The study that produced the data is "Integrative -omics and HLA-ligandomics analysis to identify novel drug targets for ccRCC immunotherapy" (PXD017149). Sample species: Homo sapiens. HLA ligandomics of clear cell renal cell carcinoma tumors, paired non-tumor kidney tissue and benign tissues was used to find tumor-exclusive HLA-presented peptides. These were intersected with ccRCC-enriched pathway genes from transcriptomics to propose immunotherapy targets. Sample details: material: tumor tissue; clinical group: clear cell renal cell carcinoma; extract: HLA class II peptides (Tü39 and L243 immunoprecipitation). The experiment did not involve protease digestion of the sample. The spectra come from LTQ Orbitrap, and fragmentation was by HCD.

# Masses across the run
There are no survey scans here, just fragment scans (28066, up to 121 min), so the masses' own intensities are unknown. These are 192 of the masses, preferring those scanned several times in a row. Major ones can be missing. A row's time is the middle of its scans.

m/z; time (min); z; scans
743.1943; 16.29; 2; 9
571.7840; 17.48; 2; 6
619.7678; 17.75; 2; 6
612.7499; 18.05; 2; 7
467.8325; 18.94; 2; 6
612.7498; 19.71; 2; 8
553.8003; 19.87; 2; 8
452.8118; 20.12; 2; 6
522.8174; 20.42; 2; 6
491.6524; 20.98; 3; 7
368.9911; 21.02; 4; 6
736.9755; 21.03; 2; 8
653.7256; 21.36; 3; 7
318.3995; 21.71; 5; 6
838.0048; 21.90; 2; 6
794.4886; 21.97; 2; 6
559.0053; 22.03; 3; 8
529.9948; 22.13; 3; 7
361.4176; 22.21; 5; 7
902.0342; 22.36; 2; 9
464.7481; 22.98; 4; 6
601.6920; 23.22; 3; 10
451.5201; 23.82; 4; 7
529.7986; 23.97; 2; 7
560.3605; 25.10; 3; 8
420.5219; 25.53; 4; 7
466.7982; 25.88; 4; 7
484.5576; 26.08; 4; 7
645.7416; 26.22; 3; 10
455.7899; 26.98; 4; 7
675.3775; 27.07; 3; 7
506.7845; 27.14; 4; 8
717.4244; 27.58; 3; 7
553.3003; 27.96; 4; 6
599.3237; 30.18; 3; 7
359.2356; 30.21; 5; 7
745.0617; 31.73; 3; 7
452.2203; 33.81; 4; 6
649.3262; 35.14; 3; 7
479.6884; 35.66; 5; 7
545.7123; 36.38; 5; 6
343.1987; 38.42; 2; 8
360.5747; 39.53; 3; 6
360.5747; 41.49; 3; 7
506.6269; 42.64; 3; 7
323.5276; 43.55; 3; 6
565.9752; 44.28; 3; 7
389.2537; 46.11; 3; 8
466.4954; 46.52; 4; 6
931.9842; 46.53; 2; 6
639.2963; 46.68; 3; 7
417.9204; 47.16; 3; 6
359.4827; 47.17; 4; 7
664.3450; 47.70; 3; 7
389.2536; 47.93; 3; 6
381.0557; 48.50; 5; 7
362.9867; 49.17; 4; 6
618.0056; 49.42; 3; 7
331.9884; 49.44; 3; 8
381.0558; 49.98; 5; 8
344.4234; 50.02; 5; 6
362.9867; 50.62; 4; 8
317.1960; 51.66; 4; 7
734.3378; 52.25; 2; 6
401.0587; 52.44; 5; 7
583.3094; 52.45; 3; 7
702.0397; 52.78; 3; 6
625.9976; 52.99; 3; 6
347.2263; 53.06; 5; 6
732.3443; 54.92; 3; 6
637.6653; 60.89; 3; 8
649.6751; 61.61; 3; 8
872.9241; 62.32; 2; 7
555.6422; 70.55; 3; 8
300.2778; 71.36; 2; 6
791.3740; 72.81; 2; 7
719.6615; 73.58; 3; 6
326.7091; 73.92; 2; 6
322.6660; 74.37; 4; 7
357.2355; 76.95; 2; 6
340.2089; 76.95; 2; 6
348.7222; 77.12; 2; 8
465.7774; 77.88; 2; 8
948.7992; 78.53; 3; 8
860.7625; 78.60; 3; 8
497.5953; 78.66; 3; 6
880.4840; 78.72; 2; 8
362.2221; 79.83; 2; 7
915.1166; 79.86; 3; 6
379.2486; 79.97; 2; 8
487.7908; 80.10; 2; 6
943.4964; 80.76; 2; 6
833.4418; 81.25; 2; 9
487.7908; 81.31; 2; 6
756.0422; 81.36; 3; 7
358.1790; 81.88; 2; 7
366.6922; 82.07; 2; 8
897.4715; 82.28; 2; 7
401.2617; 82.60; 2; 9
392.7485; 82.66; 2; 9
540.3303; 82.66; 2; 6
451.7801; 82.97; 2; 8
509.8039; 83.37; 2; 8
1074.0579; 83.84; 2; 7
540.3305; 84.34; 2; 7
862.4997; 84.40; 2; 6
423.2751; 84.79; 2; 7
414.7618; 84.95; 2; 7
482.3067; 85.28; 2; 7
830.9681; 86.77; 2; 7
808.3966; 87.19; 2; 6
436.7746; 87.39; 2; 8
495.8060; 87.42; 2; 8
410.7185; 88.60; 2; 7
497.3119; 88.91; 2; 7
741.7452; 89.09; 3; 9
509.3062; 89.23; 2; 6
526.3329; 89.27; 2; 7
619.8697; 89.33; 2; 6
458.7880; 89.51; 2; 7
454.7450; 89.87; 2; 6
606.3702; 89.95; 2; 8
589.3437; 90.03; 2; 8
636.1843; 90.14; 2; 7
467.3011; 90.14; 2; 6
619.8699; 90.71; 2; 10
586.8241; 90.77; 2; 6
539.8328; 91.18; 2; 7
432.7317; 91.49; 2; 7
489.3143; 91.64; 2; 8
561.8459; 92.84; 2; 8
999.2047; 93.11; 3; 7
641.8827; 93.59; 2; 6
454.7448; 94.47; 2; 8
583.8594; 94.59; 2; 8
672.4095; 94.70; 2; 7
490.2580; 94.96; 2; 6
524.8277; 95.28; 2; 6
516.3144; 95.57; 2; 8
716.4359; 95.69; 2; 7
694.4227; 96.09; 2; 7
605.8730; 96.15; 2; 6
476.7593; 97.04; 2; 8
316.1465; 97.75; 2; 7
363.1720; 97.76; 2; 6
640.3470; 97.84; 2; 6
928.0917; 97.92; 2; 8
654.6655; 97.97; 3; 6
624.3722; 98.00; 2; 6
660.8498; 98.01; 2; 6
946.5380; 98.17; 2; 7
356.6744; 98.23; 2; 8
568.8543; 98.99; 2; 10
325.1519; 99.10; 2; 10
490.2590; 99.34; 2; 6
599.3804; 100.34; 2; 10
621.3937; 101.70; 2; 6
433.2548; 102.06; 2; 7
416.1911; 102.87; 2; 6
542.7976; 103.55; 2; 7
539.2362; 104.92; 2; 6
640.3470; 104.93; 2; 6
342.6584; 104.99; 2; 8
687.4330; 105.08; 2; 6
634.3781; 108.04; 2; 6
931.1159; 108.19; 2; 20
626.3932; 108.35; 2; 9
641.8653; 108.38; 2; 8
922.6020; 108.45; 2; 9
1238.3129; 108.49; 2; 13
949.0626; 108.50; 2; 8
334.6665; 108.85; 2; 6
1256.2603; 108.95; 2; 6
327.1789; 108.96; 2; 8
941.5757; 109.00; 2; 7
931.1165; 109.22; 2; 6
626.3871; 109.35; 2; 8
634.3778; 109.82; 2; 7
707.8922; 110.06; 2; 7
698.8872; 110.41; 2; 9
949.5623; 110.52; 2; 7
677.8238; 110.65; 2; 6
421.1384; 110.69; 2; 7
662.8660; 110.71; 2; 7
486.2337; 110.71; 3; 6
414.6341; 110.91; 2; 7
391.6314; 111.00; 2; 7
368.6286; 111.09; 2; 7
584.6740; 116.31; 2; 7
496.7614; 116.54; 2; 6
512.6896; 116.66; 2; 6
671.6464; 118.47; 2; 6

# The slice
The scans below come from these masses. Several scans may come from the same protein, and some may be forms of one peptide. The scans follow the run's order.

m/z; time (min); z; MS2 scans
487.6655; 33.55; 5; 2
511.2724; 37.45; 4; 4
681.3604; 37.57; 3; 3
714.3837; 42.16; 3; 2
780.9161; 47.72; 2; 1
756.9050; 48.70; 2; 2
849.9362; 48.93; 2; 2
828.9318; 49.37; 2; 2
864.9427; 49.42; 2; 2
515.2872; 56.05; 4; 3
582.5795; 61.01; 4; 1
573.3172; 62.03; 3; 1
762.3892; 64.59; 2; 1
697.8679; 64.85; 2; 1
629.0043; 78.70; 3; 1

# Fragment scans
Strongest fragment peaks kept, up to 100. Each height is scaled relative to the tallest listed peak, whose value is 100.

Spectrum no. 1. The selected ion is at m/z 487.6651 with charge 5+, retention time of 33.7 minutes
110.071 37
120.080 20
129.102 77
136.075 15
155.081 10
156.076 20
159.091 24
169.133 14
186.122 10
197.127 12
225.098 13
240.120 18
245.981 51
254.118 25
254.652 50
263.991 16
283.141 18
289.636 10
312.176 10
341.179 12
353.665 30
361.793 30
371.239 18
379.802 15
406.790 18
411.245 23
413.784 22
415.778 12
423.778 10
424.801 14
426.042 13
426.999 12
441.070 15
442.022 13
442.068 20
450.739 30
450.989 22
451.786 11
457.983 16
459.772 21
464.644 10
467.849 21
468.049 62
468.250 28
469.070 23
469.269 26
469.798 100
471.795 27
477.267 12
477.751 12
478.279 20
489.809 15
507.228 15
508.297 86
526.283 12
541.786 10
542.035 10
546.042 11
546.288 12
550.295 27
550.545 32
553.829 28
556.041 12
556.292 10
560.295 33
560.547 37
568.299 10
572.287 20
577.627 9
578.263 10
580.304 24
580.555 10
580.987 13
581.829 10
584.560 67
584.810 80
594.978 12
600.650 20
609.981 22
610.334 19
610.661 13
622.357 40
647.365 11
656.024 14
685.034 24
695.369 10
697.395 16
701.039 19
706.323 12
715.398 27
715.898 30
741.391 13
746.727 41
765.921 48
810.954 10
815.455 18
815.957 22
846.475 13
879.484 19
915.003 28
Putative IDs: {"VPGQSHAQVTWHKRGGSLPVRH": "99%"}
Peak labels:
imm(H)	110.071
y1	156.076
imm(W)	159.091
a2	169.133
b2	197.127
y4^2+	254.652
int. PGQ	283.141
y2	312.176
y3	411.245
y21^5+	467.849
y12^3+	477.267
int. PGQSH	507.228
y4	508.297
y10^2+	553.829
int. PGQSHA	578.263
y16^3+	610.334
y11^2+	622.357
y17^3+	656.024
y18^3+	685.034
y12^2+	715.398
y12^2+ M+1	715.898
y20^3+	746.727
y13^2+	765.921
y14^2+	815.455
y14^2+ M+1	815.957
y15^2+	879.484
y16^2+	915.003

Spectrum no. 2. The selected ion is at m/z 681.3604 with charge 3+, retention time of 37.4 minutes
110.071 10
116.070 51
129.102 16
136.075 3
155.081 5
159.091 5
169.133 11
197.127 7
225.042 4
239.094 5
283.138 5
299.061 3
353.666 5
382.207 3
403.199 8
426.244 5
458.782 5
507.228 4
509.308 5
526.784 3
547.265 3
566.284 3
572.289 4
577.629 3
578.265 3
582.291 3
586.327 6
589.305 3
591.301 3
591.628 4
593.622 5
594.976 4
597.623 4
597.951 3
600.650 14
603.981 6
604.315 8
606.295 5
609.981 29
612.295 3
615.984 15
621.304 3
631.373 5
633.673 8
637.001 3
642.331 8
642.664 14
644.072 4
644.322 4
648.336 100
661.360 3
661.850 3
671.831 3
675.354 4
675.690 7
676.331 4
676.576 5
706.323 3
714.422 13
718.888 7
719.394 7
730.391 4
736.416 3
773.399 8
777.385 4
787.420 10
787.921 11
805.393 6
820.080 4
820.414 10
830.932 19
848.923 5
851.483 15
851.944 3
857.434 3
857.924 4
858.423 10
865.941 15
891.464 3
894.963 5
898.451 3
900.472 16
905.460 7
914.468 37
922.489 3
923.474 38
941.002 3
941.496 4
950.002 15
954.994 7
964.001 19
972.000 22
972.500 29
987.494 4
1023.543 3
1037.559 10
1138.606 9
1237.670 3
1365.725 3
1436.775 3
Relative to scan 1, the neutral mass is about 392.23 Da lighter. The peaks in common include scan 1's b2. Moved by the same mass, divided by the ion's charge: that scan's y4 to 116.070 (y1 here), y11^2+ to 426.244 (y8^2+ here), y16^2+ to 718.888 (y13^2+ here), y20^3+ to 615.984 (y17^3+ here).
Putative IDs: {"VPGQSHAQVTWHKRGGSLP": "99%"}
Peak labels:
imm(H)	110.071
y1	116.070
int. PG	155.081
imm(W)	159.091
a2	169.133
b2	197.127
int. PGQ	283.138
b4	382.207
b8^2+	403.199
y8^2+	426.244
int. PGQSH	507.228
int. PGQSHA	578.265
y6	586.327
b6	606.295
y17^3+	615.984
y18^3+	648.336
p-H2O^3+	675.354
p-H2O^3+ M+1	675.690
y7	714.422
y13^2+	718.888
y13^2+ M+1	719.394
y14^2+	787.420
y14^2+ M+1	787.921
b8	805.393
y15^2+	830.932
y8	851.483
y16^2+	894.963
b17-H2O^2+	898.451
y17-H2O^2+	914.468
y17^2+	923.474
b18-H2O^2+	954.994
b18^2+	964.001
y18^2+	972.000
y18^2+ M+1	972.500
b10-H2O	987.494
y9	1037.559
y10	1138.606
y11	1237.670
y12	1365.725
y13	1436.775

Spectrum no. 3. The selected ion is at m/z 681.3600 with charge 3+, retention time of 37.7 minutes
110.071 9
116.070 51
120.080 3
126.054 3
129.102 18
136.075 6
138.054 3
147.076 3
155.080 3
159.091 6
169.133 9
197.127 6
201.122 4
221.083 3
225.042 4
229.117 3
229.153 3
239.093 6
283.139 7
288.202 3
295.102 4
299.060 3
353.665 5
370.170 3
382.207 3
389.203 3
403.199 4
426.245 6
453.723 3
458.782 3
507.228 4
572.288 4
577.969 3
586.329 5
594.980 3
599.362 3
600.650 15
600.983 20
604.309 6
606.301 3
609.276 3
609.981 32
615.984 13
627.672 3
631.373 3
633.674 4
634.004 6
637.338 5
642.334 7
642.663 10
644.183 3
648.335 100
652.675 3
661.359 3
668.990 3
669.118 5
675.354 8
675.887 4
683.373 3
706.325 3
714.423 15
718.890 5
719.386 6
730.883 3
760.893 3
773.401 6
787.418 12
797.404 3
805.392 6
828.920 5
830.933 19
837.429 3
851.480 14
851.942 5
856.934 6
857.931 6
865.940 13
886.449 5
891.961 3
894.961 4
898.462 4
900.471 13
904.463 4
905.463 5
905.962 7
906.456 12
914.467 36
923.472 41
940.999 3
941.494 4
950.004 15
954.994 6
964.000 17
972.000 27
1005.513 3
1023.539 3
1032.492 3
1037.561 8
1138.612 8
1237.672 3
The same precursor as scan 2 and at about the same time. The peaks in common include scan 2's y13^2+, y14^2+, y15^2+, y16^2+, y17^2+, y17^3+, y18^2+ and y18^3+.
Putative IDs: {"VPGQSHAQVTWHKRGGSLP": "99%"}
Peak labels:
imm(H)	110.071
y1	116.070
int. PG	155.080
imm(W)	159.091
a2	169.133
b2	197.127
int. VT	201.122
y2	229.153
int. PGQ	283.139
int. PGQS	370.170
b4	382.207
b8^2+	403.199
y8^2+	426.245
int. PGQSH	507.228
y6	586.329
b6	606.301
y17^3+	615.984
y18^3+	648.335
p-H2O^3+	675.354
y12^2+	683.373
y7	714.423
y13^2+	718.890
y13^2+ M+1	719.386
y14^2+	787.418
b8	805.392
y15^2+	830.933
y8	851.480
b9-H2O	886.449
y16^2+	894.961
b17-H2O^2+	898.462
b9	904.463
y17-H2O^2+	914.467
y17^2+	923.472
b18-H2O^2+	954.994
b18^2+	964.000
y18^2+	972.000
b10	1005.513
y9	1037.561
y10	1138.612
y11	1237.672

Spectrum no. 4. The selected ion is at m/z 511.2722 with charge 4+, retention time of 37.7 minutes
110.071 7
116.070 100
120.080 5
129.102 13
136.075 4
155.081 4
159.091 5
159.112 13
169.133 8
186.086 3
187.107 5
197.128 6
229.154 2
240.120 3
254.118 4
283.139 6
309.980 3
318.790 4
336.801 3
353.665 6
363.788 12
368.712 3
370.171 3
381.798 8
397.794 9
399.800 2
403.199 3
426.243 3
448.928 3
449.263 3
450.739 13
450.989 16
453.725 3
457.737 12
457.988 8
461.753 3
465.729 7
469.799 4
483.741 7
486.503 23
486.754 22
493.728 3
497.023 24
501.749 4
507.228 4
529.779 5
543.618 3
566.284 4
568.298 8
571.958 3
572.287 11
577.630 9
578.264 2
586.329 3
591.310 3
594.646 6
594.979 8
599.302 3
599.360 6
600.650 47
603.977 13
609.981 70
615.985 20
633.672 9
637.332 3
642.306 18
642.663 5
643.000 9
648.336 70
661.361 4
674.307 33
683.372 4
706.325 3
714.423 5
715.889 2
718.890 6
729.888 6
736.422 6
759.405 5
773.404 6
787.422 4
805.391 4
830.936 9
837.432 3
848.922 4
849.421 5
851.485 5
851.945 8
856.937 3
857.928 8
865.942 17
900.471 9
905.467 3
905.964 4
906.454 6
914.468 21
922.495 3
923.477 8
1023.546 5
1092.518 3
Same neutral mass as scan 2, at another charge and at about the same time. The peaks in common include scan 2's y8, y8^2+, y13^2+, y14^2+, y15^2+, y17^2+, y17^3+ and y18^3+.
Putative IDs: {"VPGQSHAQVTWHKRGGSLP": "99%"}
Peak labels:
imm(H)	110.071
y1	116.070
imm(W)	159.091
a2	169.133
b2	197.128
y2	229.154
int. PGQ	283.139
int. PGQS	370.171
b8^2+	403.199
y8^2+	426.243
y18^4+	486.503
y18^4+ M+1	486.754
int. PGQSH	507.228
int. PGQSHA	578.264
y6	586.329
y17^3+	615.985
b18^3+	643.000
y18^3+	648.336
y12^2+	683.372
y7	714.423
y13^2+	718.890
y14^2+	787.422
b8	805.391
y15^2+	830.936
y8	851.485
y17-H2O^2+	914.468
y17^2+	923.477

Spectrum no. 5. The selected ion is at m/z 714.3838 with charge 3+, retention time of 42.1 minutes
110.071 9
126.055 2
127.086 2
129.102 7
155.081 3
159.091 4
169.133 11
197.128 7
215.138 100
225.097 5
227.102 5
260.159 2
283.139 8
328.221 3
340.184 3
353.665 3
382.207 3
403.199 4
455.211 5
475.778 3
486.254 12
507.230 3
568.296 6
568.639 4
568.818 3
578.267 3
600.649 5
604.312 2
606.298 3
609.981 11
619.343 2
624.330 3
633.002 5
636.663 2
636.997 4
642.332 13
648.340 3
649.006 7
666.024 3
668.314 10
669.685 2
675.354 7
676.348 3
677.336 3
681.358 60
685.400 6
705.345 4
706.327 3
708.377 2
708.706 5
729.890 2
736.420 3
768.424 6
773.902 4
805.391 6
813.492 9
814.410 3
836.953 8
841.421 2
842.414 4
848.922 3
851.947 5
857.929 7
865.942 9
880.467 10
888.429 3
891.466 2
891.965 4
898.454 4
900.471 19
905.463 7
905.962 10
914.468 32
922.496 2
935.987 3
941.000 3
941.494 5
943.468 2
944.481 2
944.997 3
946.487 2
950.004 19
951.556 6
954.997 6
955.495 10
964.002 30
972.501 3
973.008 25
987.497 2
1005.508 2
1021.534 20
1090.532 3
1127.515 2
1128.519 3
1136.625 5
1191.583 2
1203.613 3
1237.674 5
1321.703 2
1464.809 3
Against scan 4, the neutral mass is about 99.07 Da heavier. The peaks in common include that scan's b2, b8 and b8^2+. Moved by the same mass, divided by the ion's charge: scan 4's y1 to 215.138 (y2 here), y2 to 328.221 (y3 here), y6 to 685.400 (y7 here), y7 to 813.492 (y8 here), y8^2+ to 475.778 (y9^2+ here).
Putative IDs: {"VPGQSHAQVTWHKRGGSLPV": "99%"}
Peak labels:
imm(H)	110.071
int. PG-CO	127.086
int. PG	155.081
imm(W)	159.091
a2	169.133
b2	197.128
y2	215.138
int. SH	225.097
int. PGQ	283.139
y3	328.221
b4	382.207
b8^2+	403.199
y9^2+	475.778
int. PGQSH	507.230
y10^2+	568.818
int. PGQSHA	578.267
b6	606.298
y11^2+	619.343
y18^3+	649.006
b7	677.336
y19^3+	681.358
y7	685.400
p-H2O^3+	708.377
p-NH3^3+	708.706
y14^2+	768.424
b8	805.391
y8	813.492
y15^2+	836.953
y16^2+	880.467
b17-H2O^2+	898.454
y17-NH3^2+	935.987
b18-H2O^2+	954.997
b18-NH3^2+	955.495
b18^2+	964.002
y18^2+	973.008
b10-H2O	987.497
b10	1005.508
y19^2+	1021.534
y10	1136.625
b11	1191.583
y11	1237.674
y13	1464.809

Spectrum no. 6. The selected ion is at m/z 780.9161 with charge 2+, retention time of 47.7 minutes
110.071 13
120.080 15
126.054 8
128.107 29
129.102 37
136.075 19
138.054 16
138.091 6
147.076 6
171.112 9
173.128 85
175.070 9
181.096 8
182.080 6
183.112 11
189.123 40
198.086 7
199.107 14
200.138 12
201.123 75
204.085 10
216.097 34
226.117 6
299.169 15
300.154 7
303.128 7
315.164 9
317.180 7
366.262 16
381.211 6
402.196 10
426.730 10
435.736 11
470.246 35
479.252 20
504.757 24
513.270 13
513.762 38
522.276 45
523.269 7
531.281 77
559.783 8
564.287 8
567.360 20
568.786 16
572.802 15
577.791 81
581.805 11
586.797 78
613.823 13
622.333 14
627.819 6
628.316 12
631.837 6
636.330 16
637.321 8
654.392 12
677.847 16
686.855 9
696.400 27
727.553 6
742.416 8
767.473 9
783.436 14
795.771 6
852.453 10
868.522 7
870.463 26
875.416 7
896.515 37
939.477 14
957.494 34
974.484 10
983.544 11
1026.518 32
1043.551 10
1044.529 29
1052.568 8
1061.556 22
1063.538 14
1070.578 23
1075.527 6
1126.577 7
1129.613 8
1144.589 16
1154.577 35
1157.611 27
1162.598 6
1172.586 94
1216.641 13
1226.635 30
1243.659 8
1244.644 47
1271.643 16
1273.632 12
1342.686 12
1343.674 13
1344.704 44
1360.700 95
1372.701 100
Putative IDs: {"VTPTVRIESSSSQVA": "99%"}
Peak labels:
y2-H2O	171.112
a2	173.128
b2-H2O	183.112
y2	189.123
b2	201.123
y3-H2O	299.169
y3-NH3	300.154
int. SSQ	303.128
int. SQV	315.164
y3	317.180
b4-H2O	381.211
int. SSQV	402.196
y10-H2O^2+	523.269
int. PTVRI	567.360
y11-H2O^2+	572.802
y11^2+	581.805
b12-H2O^2+	613.823
b6	654.392
b13-H2O^2+	677.847
b13^2+	686.855
int. PTVRIE	696.400
b7	767.473
a8	868.522
b8	896.515
b9	983.544
b10-H2O	1052.568
y10	1063.538
b10	1070.578
a11	1129.613
y11-H2O	1144.589
b11	1157.611
y11	1162.598
a12	1216.641
b12-H2O	1226.635
b12	1244.644
y13-H2O	1342.686
y13-NH3	1343.674
a13	1344.704
y13	1360.700
b13	1372.701

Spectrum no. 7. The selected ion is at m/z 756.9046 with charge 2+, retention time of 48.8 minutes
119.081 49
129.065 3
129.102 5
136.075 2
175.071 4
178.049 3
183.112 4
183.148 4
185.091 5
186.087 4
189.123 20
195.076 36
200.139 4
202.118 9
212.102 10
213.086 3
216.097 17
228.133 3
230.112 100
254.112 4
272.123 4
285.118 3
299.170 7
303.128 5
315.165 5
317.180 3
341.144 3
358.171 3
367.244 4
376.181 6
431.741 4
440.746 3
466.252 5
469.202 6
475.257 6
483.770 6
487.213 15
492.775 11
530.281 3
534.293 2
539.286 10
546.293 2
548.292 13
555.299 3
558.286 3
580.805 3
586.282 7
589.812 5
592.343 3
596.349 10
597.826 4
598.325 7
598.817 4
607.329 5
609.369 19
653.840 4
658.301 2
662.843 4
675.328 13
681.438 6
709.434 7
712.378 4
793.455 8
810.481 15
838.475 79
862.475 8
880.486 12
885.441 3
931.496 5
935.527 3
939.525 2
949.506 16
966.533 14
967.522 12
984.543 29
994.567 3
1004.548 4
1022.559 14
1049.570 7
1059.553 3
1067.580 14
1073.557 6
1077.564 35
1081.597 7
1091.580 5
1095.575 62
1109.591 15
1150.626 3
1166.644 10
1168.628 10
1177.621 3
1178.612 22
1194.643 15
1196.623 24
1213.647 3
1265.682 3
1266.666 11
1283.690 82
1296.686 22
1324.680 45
Putative IDs: {"TQPIRIEPSSSQVA": "99%"}
Peak labels:
int. SS	175.071
int. PS	185.091
y2	189.123
int. QV-CO	200.139
a2	202.118
b2-H2O	212.102
b2-NH3	213.086
int. SQ	216.097
int. QV	228.133
b2	230.112
int. PSS-H2O	254.112
int. PSS	272.123
int. SSQ-H2O	285.118
a3	299.170
int. SSQ	303.128
int. SQV	315.165
y3	317.180
int. PIR	367.244
int. PSSSQ	487.213
b10-H2O^2+	546.293
b10^2+	555.299
int. PSSSQV	586.282
b11-H2O^2+	589.812
b5	596.349
b11^2+	598.817
int. PIRIE	609.369
b12-H2O^2+	653.840
y7-NH3	658.301
b12^2+	662.843
y7	675.328
a6	681.438
b6	709.434
b13^2+	712.378
a7	810.481
b7	838.475
b8	935.527
a9	994.567
b9-H2O	1004.548
b9	1022.559
y10	1073.557
a10	1081.597
b10-H2O	1091.580
b10	1109.591
y11-H2O	1168.628
b11-H2O	1178.612
b11	1196.623
y12-H2O	1265.682
y12-NH3	1266.666
y12	1283.690
a12	1296.686
b12	1324.680

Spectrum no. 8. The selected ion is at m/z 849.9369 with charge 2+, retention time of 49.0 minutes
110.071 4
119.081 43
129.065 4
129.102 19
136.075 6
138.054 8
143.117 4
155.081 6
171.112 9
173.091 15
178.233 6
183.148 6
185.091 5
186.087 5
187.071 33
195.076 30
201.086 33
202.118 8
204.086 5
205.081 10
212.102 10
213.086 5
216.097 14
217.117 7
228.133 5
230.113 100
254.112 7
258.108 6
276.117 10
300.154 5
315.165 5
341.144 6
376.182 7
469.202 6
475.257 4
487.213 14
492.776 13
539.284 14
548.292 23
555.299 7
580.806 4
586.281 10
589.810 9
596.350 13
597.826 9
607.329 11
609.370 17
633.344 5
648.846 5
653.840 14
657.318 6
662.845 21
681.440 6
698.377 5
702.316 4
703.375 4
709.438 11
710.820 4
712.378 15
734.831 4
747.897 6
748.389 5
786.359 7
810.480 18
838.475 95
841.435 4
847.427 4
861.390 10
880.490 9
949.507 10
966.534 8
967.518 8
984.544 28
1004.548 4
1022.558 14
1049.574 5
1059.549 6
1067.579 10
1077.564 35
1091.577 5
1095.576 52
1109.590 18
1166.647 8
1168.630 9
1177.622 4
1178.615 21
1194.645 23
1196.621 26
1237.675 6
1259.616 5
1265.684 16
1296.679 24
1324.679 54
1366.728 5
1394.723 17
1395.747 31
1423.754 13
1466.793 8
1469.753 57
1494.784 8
Against scan 7, this peptide measures about 186.06 Da heavier. Shared peaks include that scan's b7, b9, b10, b10^2+, b11, b12, b12^2+ and b13^2+. Moved by the same mass: scan 7's y7 to 861.390 (y9 here), y10 to 1259.616 (y12 here), y12 to 1469.753 (y14 here).
Putative IDs: {"TQPIRIEPSSSQVAEG": "99%"}
Peak labels:
int. VA-CO	143.117
int. VA	171.112
int. AE-CO	173.091
int. PS	185.091
y2-H2O	187.071
int. AE	201.086
a2	202.118
y2	205.081
b2-H2O	212.102
b2-NH3	213.086
int. SQ	216.097
int. QV	228.133
b2	230.113
y3-H2O	258.108
y3	276.117
int. VAE	300.154
int. SQV	315.165
int. PSSSQ	487.213
b10^2+	555.299
int. PSSSQV	586.281
b11-H2O^2+	589.810
b5	596.350
int. PIRIE	609.370
b12-H2O^2+	653.840
b12^2+	662.845
a6	681.440
b13-H2O^2+	703.375
b6	709.438
b13^2+	712.378
b14^2+	747.897
a7	810.480
b7	838.475
y9	861.390
b9-H2O	1004.548
b9	1022.558
b10-H2O	1091.577
b10	1109.590
a11	1168.630
b11-H2O	1178.615
b11	1196.621
y12	1259.616
a12	1296.679
b12	1324.679
a13	1395.747
b13	1423.754
a14	1466.793
y14	1469.753
b14	1494.784

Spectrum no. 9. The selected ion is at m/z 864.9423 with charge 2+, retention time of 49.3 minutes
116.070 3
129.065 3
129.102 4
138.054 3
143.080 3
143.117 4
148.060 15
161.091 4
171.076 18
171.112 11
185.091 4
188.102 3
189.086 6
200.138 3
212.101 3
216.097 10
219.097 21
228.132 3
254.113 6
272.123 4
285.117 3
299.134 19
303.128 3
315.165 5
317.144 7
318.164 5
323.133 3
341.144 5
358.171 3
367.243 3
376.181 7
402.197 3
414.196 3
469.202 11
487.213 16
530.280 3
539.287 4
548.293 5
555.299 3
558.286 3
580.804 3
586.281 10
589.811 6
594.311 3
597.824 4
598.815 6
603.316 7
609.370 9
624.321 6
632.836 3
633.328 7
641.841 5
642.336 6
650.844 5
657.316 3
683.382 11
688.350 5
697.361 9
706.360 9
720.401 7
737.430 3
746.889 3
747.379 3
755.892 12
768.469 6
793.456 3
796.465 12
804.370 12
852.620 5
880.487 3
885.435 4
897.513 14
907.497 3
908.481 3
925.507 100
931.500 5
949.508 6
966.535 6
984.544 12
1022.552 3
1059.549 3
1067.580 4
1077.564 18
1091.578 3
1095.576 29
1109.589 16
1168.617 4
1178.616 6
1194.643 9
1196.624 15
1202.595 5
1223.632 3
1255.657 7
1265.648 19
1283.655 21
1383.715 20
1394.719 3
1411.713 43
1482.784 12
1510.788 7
Putative IDs: {"STQPIRIEPSSSQVAE": "99%"}
Peak labels:
int. VA-CO	143.117
y1	148.060
a2	161.091
b2-H2O	171.076
int. VA	171.112
int. PS	185.091
int. SQ-CO	188.102
b2	189.086
int. QV-CO	200.138
int. SQ	216.097
y2	219.097
int. QV	228.132
int. PSS-H2O	254.113
int. PSS	272.123
int. SSQ-H2O	285.117
b3-H2O	299.134
int. SSQ	303.128
int. SQV	315.165
b3	317.144
y3	318.164
int. PIR	367.243
int. SSQV	402.197
b4	414.196
int. PSSSQ	487.213
b10^2+	555.299
int. PSSSQV	586.281
b11-H2O^2+	589.811
b11^2+	598.815
int. PIRIE	609.370
b12-H2O^2+	633.328
b12^2+	642.336
b6	683.382
b13-H2O^2+	697.361
b13^2+	706.360
b14-H2O^2+	746.889
b14-NH3^2+	747.379
b14^2+	755.892
a7	768.469
b7	796.465
y8	804.370
a8	897.513
b8-H2O	907.497
b8-NH3	908.481
b8	925.507
b9	1022.552
b10-H2O	1091.578
b10	1109.589
b11-H2O	1178.616
b11	1196.624
y11	1202.595
a12	1255.657
b12-H2O	1265.648
b12	1283.655
a13	1383.715
b13	1411.713
a14	1482.784
b14	1510.788

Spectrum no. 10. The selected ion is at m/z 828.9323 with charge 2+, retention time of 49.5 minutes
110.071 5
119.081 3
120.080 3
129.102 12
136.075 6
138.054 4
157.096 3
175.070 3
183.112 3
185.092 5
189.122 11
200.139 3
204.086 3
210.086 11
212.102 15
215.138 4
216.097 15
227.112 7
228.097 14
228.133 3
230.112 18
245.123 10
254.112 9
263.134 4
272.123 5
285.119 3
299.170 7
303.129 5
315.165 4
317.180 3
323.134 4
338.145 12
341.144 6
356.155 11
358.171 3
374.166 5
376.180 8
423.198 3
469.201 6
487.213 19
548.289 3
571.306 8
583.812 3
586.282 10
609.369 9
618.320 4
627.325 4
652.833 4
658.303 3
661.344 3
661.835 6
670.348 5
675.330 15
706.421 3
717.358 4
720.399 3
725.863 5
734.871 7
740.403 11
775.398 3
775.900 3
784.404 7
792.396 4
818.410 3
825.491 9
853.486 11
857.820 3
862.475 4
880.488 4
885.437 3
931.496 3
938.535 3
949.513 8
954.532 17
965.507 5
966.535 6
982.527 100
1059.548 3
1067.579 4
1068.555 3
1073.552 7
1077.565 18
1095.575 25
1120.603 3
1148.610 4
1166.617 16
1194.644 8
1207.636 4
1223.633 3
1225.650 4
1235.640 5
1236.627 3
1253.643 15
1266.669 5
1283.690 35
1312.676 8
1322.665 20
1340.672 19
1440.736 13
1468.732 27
Compared with scan 7, the neutral mass is about 144.06 Da heavier. Shared peaks include that scan's y2, y3, y7, y10 and y12. Moved by the same mass: that scan's b2 to 374.166 (b4 here), b5 to 740.403 (b7 here), b6 to 853.486 (b8 here), b7 to 982.527 (b9 here), b9 to 1166.617 (b11 here).
Putative IDs: {"GSTQPIRIEPSSSQVA": "99%"}
Peak labels:
int. PS-CO	157.096
int. SS	175.070
int. PS	185.092
y2	189.122
int. QV-CO	200.139
int. TQ-H2O	212.102
int. SQ	216.097
b3-H2O	228.097
int. QV	228.133
int. TQ	230.112
int. PSS-H2O	254.112
int. PSS	272.123
int. SSQ-H2O	285.119
y3-H2O	299.170
int. SSQ	303.129
int. SQV	315.165
y3	317.180
b4-H2O	356.155
b4	374.166
int. PSSSQ	487.213
b11^2+	583.812
int. PSSSQV	586.282
int. PIRIE	609.369
b12-H2O^2+	618.320
b12^2+	627.325
y7-NH3	658.303
b13-H2O^2+	661.835
y7	675.330
int. PIRIEP	706.421
b14-H2O^2+	725.863
b14^2+	734.871
b7	740.403
b15-H2O^2+	775.398
b15-H2O^2+ M+1	775.900
b15^2+	784.404
a8	825.491
b8	853.486
a9	954.532
b9-NH3	965.507
b9	982.527
y10	1073.552
b11-H2O	1148.610
b11	1166.617
a12	1225.650
b12-H2O	1235.640
b12-NH3	1236.627
b12	1253.643
y12-NH3	1266.669
y12	1283.690
a13	1312.676
b13-H2O	1322.665
b13	1340.672
a14	1440.736
b14	1468.732

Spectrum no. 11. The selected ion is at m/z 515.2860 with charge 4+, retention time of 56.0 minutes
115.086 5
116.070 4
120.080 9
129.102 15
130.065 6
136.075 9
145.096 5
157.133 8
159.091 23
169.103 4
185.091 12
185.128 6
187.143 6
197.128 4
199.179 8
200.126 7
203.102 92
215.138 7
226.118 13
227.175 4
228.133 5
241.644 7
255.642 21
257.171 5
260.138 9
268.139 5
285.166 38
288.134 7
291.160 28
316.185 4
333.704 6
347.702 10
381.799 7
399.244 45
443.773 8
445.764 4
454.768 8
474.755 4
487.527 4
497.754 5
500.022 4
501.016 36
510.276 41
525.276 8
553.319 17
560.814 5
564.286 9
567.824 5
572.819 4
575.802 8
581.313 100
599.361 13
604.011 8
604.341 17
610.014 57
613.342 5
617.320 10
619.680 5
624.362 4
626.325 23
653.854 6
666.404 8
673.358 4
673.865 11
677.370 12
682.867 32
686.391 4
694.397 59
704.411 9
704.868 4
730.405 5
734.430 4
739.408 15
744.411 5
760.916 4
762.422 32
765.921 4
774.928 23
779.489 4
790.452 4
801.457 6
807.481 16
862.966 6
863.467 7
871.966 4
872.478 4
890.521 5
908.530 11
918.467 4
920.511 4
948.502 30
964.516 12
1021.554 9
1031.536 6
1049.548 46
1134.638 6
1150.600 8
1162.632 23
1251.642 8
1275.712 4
Putative IDs: {"RQPQAIITWYKRGGSLPS": "99%"}
Peak labels:
imm(Y)	136.075
int. AI-CO	157.133
imm(W)	159.091
y2-H2O	185.091
int. AI	185.128
int. IT-CO	187.143
int. IT-H2O	197.128
int. II-CO	199.179
y2	203.102
int. IT	215.138
int. QP	226.118
int. II	227.175
b4^2+	255.642
a2	257.171
int. TW-CO	260.138
b2-NH3	268.139
b2	285.166
int. TW	288.134
b5^2+	291.160
y3	316.185
b6^2+	347.702
int. KRGG	399.244
b8-H2O^2+	445.764
b8^2+	454.768
b4	510.276
a5	553.319
b5-NH3	564.286
y10^2+	575.802
b5	581.313
y11-H2O^2+	617.320
y11^2+	626.325
a6	666.404
y7	673.358
y12-H2O^2+	673.865
b6-NH3	677.370
y12^2+	682.867
b6	694.397
y13-H2O^2+	730.405
y13^2+	739.408
y14-H2O^2+	765.921
y14^2+	774.928
a7	779.489
b7-NH3	790.452
y8	801.457
b7	807.481
b15-H2O^2+	862.966
b15-NH3^2+	863.467
b15^2+	871.966
b8-H2O	890.521
b8	908.530
y9	964.516
y10	1150.600
y11	1251.642

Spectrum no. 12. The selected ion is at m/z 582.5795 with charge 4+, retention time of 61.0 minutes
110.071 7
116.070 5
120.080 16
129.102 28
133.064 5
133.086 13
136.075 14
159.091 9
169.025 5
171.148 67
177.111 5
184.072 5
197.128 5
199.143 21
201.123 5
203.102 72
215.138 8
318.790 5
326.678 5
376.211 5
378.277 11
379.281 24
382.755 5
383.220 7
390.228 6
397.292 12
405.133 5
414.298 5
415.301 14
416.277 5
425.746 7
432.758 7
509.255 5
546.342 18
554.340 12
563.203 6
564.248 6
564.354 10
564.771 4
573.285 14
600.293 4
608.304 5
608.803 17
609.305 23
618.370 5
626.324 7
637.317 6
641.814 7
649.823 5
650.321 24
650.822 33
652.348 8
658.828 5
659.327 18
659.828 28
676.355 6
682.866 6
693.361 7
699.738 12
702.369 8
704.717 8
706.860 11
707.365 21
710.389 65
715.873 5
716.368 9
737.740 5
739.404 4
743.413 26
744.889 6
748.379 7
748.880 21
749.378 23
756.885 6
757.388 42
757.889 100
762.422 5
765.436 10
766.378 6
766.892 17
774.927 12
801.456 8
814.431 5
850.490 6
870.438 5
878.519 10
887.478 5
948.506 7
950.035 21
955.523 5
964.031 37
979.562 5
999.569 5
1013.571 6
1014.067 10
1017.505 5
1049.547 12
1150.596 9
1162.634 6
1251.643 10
Relative to scan 11, this peptide measures about 269.17 Da heavier. Recurring here: that scan's y2, y8, y10, y11, y11^2+, y12^2+, y13^2+ and y14^2+. Shifted by that mass, divided by the ion's charge: scan 11's b2 to 554.340 (b5 here), b4^2+ to 390.228 (b7^2+ here), b5 to 850.490 (b8 here), b5^2+ to 425.746 (b8^2+ here).
Putative IDs: {"VVARQPQAIITWYKRGGSLPS": "99%"}
Peak labels:
imm(Y)	136.075
imm(W)	159.091
a2	171.148
b2	199.143
y2	203.102
b7^2+	390.228
b8^2+	425.746
b5	554.340
y11^2+	626.324
y12^2+	682.866
y19^3+	710.389
y13^2+	739.404
y20^3+	743.413
b7-NH3	762.422
y14^2+	774.927
y8	801.456
b8	850.490
y16^2+	887.478
y10	1150.596
y11	1251.643

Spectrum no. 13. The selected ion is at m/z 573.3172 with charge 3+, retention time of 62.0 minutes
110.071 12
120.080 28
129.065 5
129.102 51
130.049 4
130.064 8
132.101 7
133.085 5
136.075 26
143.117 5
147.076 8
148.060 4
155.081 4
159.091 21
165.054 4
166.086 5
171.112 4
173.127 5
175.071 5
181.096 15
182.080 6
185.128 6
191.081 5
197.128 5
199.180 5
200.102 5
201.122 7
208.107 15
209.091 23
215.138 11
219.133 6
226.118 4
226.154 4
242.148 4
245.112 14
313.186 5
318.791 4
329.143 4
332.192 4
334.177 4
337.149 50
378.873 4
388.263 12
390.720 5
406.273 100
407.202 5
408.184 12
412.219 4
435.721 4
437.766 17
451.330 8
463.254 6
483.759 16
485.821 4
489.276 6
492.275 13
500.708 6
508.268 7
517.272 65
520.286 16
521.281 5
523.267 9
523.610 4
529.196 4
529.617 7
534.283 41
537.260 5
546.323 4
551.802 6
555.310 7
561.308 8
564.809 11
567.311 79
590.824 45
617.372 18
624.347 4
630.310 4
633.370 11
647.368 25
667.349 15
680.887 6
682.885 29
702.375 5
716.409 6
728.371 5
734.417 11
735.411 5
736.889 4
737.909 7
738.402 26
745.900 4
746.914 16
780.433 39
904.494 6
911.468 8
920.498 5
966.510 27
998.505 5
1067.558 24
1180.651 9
Putative IDs: {"QPQAIITWYKRGGSL": "99%"}
Peak labels:
y1	132.101
imm(Y)	136.075
imm(W)	159.091
int. AI	185.128
int. IT-H2O	197.128
int. QA	200.102
y2-H2O	201.122
b2-H2O	208.107
b2-NH3	209.091
int. IT	215.138
y2	219.133
b2	226.118
int. QAI	313.186
b3-NH3	337.149
y7^2+	390.720
b4-H2O	407.202
b4-NH3	408.184
y8^2+	483.759
y5	489.276
b5-H2O	520.286
y9^2+	534.283
p-H2O^3+	567.311
y10^2+	590.824
y6	617.372
b6-H2O	633.370
y11^2+	647.368
y12^2+	682.885
b7-H2O	734.417
y13-H2O^2+	737.909
y13-NH3^2+	738.402
y13^2+	746.914
y7	780.433
b8-H2O	920.498
y8	966.510
y9	1067.558
y10	1180.651

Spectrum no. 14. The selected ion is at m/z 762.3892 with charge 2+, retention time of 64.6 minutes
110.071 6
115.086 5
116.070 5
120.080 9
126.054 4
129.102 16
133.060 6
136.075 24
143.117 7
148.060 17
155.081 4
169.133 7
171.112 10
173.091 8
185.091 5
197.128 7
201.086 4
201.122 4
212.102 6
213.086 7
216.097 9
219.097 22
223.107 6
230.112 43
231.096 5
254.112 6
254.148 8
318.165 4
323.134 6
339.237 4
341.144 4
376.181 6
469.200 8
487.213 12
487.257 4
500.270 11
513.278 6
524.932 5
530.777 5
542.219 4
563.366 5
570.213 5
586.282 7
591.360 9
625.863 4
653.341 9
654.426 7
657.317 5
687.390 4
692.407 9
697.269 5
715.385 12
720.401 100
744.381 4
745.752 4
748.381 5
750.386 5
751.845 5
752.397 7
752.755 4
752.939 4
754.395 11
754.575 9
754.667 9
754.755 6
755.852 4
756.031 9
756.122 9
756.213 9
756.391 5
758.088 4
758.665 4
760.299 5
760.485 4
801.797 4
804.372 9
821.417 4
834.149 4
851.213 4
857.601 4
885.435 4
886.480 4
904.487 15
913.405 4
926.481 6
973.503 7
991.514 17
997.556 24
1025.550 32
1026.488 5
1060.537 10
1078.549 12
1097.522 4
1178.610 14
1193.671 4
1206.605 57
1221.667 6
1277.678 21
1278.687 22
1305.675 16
Relative to scan 9, the neutral mass is about 205.11 Da lighter. The peaks in common include scan 9's y1, y2, y3 and y8. Moved by the same mass: that scan's b7 to 591.360 (b5 here), b8 to 720.401 (b6 here), b10 to 904.487 (b8 here), b11 to 991.514 (b9 here), b12 to 1078.549 (b10 here).
Putative IDs: {"[Gln->pyro-Glu]-QPIRIEPSSSQVAE": "99%"}
Peak labels:
y1	148.060
y2-H2O	201.086
y2	219.097
y3	318.165
int. PSSSQ	487.213
b9-H2O^2+	487.257
b10-H2O^2+	530.777
a5	563.366
int. PSSSQV	586.282
b5	591.360
b12^2+	653.341
a6	692.407
b6	720.401
y8	804.372
b8-H2O	886.480
b8	904.487
b9-H2O	973.503
b9	991.514
b10-H2O	1060.537
b10	1078.549
a11	1178.610
b11	1206.605
a12	1277.678
a12 M+1	1278.687
b12	1305.675

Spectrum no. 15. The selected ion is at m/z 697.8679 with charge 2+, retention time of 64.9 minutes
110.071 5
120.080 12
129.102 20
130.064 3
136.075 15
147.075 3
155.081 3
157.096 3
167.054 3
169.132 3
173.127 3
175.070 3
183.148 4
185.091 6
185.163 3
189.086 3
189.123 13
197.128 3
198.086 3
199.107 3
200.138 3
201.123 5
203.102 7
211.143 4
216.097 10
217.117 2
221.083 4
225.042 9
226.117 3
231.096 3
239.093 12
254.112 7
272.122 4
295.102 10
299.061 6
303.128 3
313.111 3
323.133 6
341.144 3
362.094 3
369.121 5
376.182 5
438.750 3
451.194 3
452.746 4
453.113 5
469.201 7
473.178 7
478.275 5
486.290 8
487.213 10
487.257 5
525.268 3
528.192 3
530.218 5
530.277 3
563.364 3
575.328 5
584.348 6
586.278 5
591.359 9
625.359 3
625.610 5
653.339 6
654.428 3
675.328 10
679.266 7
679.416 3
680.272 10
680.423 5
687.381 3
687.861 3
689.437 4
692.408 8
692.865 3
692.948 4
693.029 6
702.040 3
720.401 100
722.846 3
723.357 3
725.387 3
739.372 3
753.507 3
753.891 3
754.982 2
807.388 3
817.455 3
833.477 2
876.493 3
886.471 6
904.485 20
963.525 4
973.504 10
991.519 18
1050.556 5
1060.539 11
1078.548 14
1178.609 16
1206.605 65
Against scan 14, this peptide measures about 129.04 Da lighter. Shared peaks include that scan's b5, b6, b8, b9, b10, b11 and b12^2+. Moved by the same mass: scan 14's y3 to 189.123 (y2 here), y8 to 675.328 (y7 here).
Putative IDs: {"[Gln->pyro-Glu]-QPIRIEPSSSQVA": "99%"}
Peak labels:
int. SS-CO	147.075
int. PS-CO	157.096
int. SS	175.070
int. PI-CO	183.148
int. PS	185.091
y2	189.123
int. SQ-H2O	198.086
int. PI	211.143
int. SQ	216.097
int. PSS-H2O	254.112
int. PSS	272.122
int. SSQ	303.128
b8^2+	452.746
b4	478.275
int. PSSSQ	487.213
b9-H2O^2+	487.257
a5	563.364
int. PSSSQV	586.278
b5	591.359
b12^2+	653.339
y7	675.328
a6	692.408
b6	720.401
b7	817.455
a8	876.493
b8-H2O	886.471
b8	904.485
a9	963.525
b9-H2O	973.504
b9	991.519
a10	1050.556
b10-H2O	1060.539
b10	1078.548
a11	1178.609
b11	1206.605

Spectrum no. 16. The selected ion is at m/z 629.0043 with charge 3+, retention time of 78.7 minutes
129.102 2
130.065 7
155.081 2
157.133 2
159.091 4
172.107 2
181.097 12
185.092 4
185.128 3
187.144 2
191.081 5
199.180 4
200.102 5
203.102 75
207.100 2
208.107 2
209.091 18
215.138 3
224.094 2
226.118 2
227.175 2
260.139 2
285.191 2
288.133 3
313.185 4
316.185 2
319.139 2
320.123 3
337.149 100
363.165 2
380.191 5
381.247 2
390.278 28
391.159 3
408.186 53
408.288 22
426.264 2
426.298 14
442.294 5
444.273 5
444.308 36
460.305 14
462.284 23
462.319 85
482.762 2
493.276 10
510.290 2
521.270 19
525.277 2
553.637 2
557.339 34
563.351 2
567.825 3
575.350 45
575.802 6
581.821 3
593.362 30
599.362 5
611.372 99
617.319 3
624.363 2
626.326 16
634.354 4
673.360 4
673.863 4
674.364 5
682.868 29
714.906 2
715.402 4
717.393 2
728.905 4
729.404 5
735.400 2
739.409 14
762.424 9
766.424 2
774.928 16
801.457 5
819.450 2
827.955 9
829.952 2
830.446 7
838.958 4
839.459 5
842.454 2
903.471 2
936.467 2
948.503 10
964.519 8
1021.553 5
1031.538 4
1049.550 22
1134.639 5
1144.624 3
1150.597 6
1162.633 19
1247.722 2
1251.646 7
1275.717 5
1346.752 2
Compared with scan 11, this peptide measures about 173.12 Da lighter. Recurring here: scan 11's y9, y10, y10^2+, y11, y11^2+, y12^2+, y13^2+ and y14^2+. Moved by the same mass: scan 11's b4 to 337.149 (b3 here), b5 to 408.186 (b4 here), b6 to 521.270 (b5 here), b7 to 634.354 (b6 here), b8 to 735.400 (b7 here).
Putative IDs: {"[Gln->pyro-Glu]-QPQAIITWYKRGGSLPS": "99%"}
Peak labels:
int. AI-CO	157.133
imm(W)	159.091
int. QA-CO	172.107
a2	181.097
y2-H2O	185.092
int. AI	185.128
int. IT-CO	187.144
b2-H2O	191.081
int. II-CO	199.180
int. QA	200.102
y2	203.102
b2	209.091
int. IT	215.138
int. PQ	226.118
int. II	227.175
int. TW-CO	260.139
int. TW	288.133
int. QAI	313.185
y3	316.185
b3-H2O	319.139
b3-NH3	320.123
b3	337.149
a4	380.191
b4-NH3	391.159
b4	408.186
y9^2+	482.762
a5	493.276
b5	521.270
y10^2+	575.802
y11^2+	626.326
b6	634.354
y7	673.360
y12-H2O^2+	673.863
y12-H2O^2+ M+1	674.364
y12^2+	682.868
b7-H2O	717.393
b7	735.400
y13^2+	739.409
y14^2+	774.928
y8	801.457
y15-H2O^2+	829.952
y15-NH3^2+	830.446
y15^2+	838.958
y15^2+ M+1	839.459
b8-H2O	903.471
y9	964.519
y10	1150.597
y11	1251.646

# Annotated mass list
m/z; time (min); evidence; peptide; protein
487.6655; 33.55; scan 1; VPGQSHAQVTWHKRGGSLPVRH; HSPG2
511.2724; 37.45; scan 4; VPGQSHAQVTWHKRGGSLP; HSPG2
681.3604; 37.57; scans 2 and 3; VPGQSHAQVTWHKRGGSLP; HSPG2
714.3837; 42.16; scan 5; VPGQSHAQVTWHKRGGSLPV; HSPG2
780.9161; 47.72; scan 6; VTPTVRIESSSSQVA; HSPG2
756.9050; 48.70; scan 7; TQPIRIEPSSSQVA; HSPG2
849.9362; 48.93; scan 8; TQPIRIEPSSSQVAEG; HSPG2
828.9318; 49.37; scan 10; GSTQPIRIEPSSSQVA; HSPG2
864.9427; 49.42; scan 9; STQPIRIEPSSSQVAE; HSPG2
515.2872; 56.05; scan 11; RQPQAIITWYKRGGSLPS; HSPG2
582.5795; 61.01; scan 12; VVARQPQAIITWYKRGGSLPS; HSPG2
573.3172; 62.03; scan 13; QPQAIITWYKRGGSL; HSPG2
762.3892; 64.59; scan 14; [Gln->pyro-Glu]-QPIRIEPSSSQVAE; HSPG2
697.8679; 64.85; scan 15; [Gln->pyro-Glu]-QPIRIEPSSSQVA; HSPG2
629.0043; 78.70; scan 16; [Gln->pyro-Glu]-QPQAIITWYKRGGSLPS; HSPG2

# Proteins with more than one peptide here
- Scans 1, 2, 3, 4, 5, 6, 7, 8, 9, 10, 11, 12, 13, 14, 15 and 16: 14 peptides of Basement membrane-specific heparan sulfate proteoglycan core protein (HSPG2, P98160). These scans cover residues 2338-2355, 2364-2385, 2435-2449 and 2652-2672 of its 4391 residues.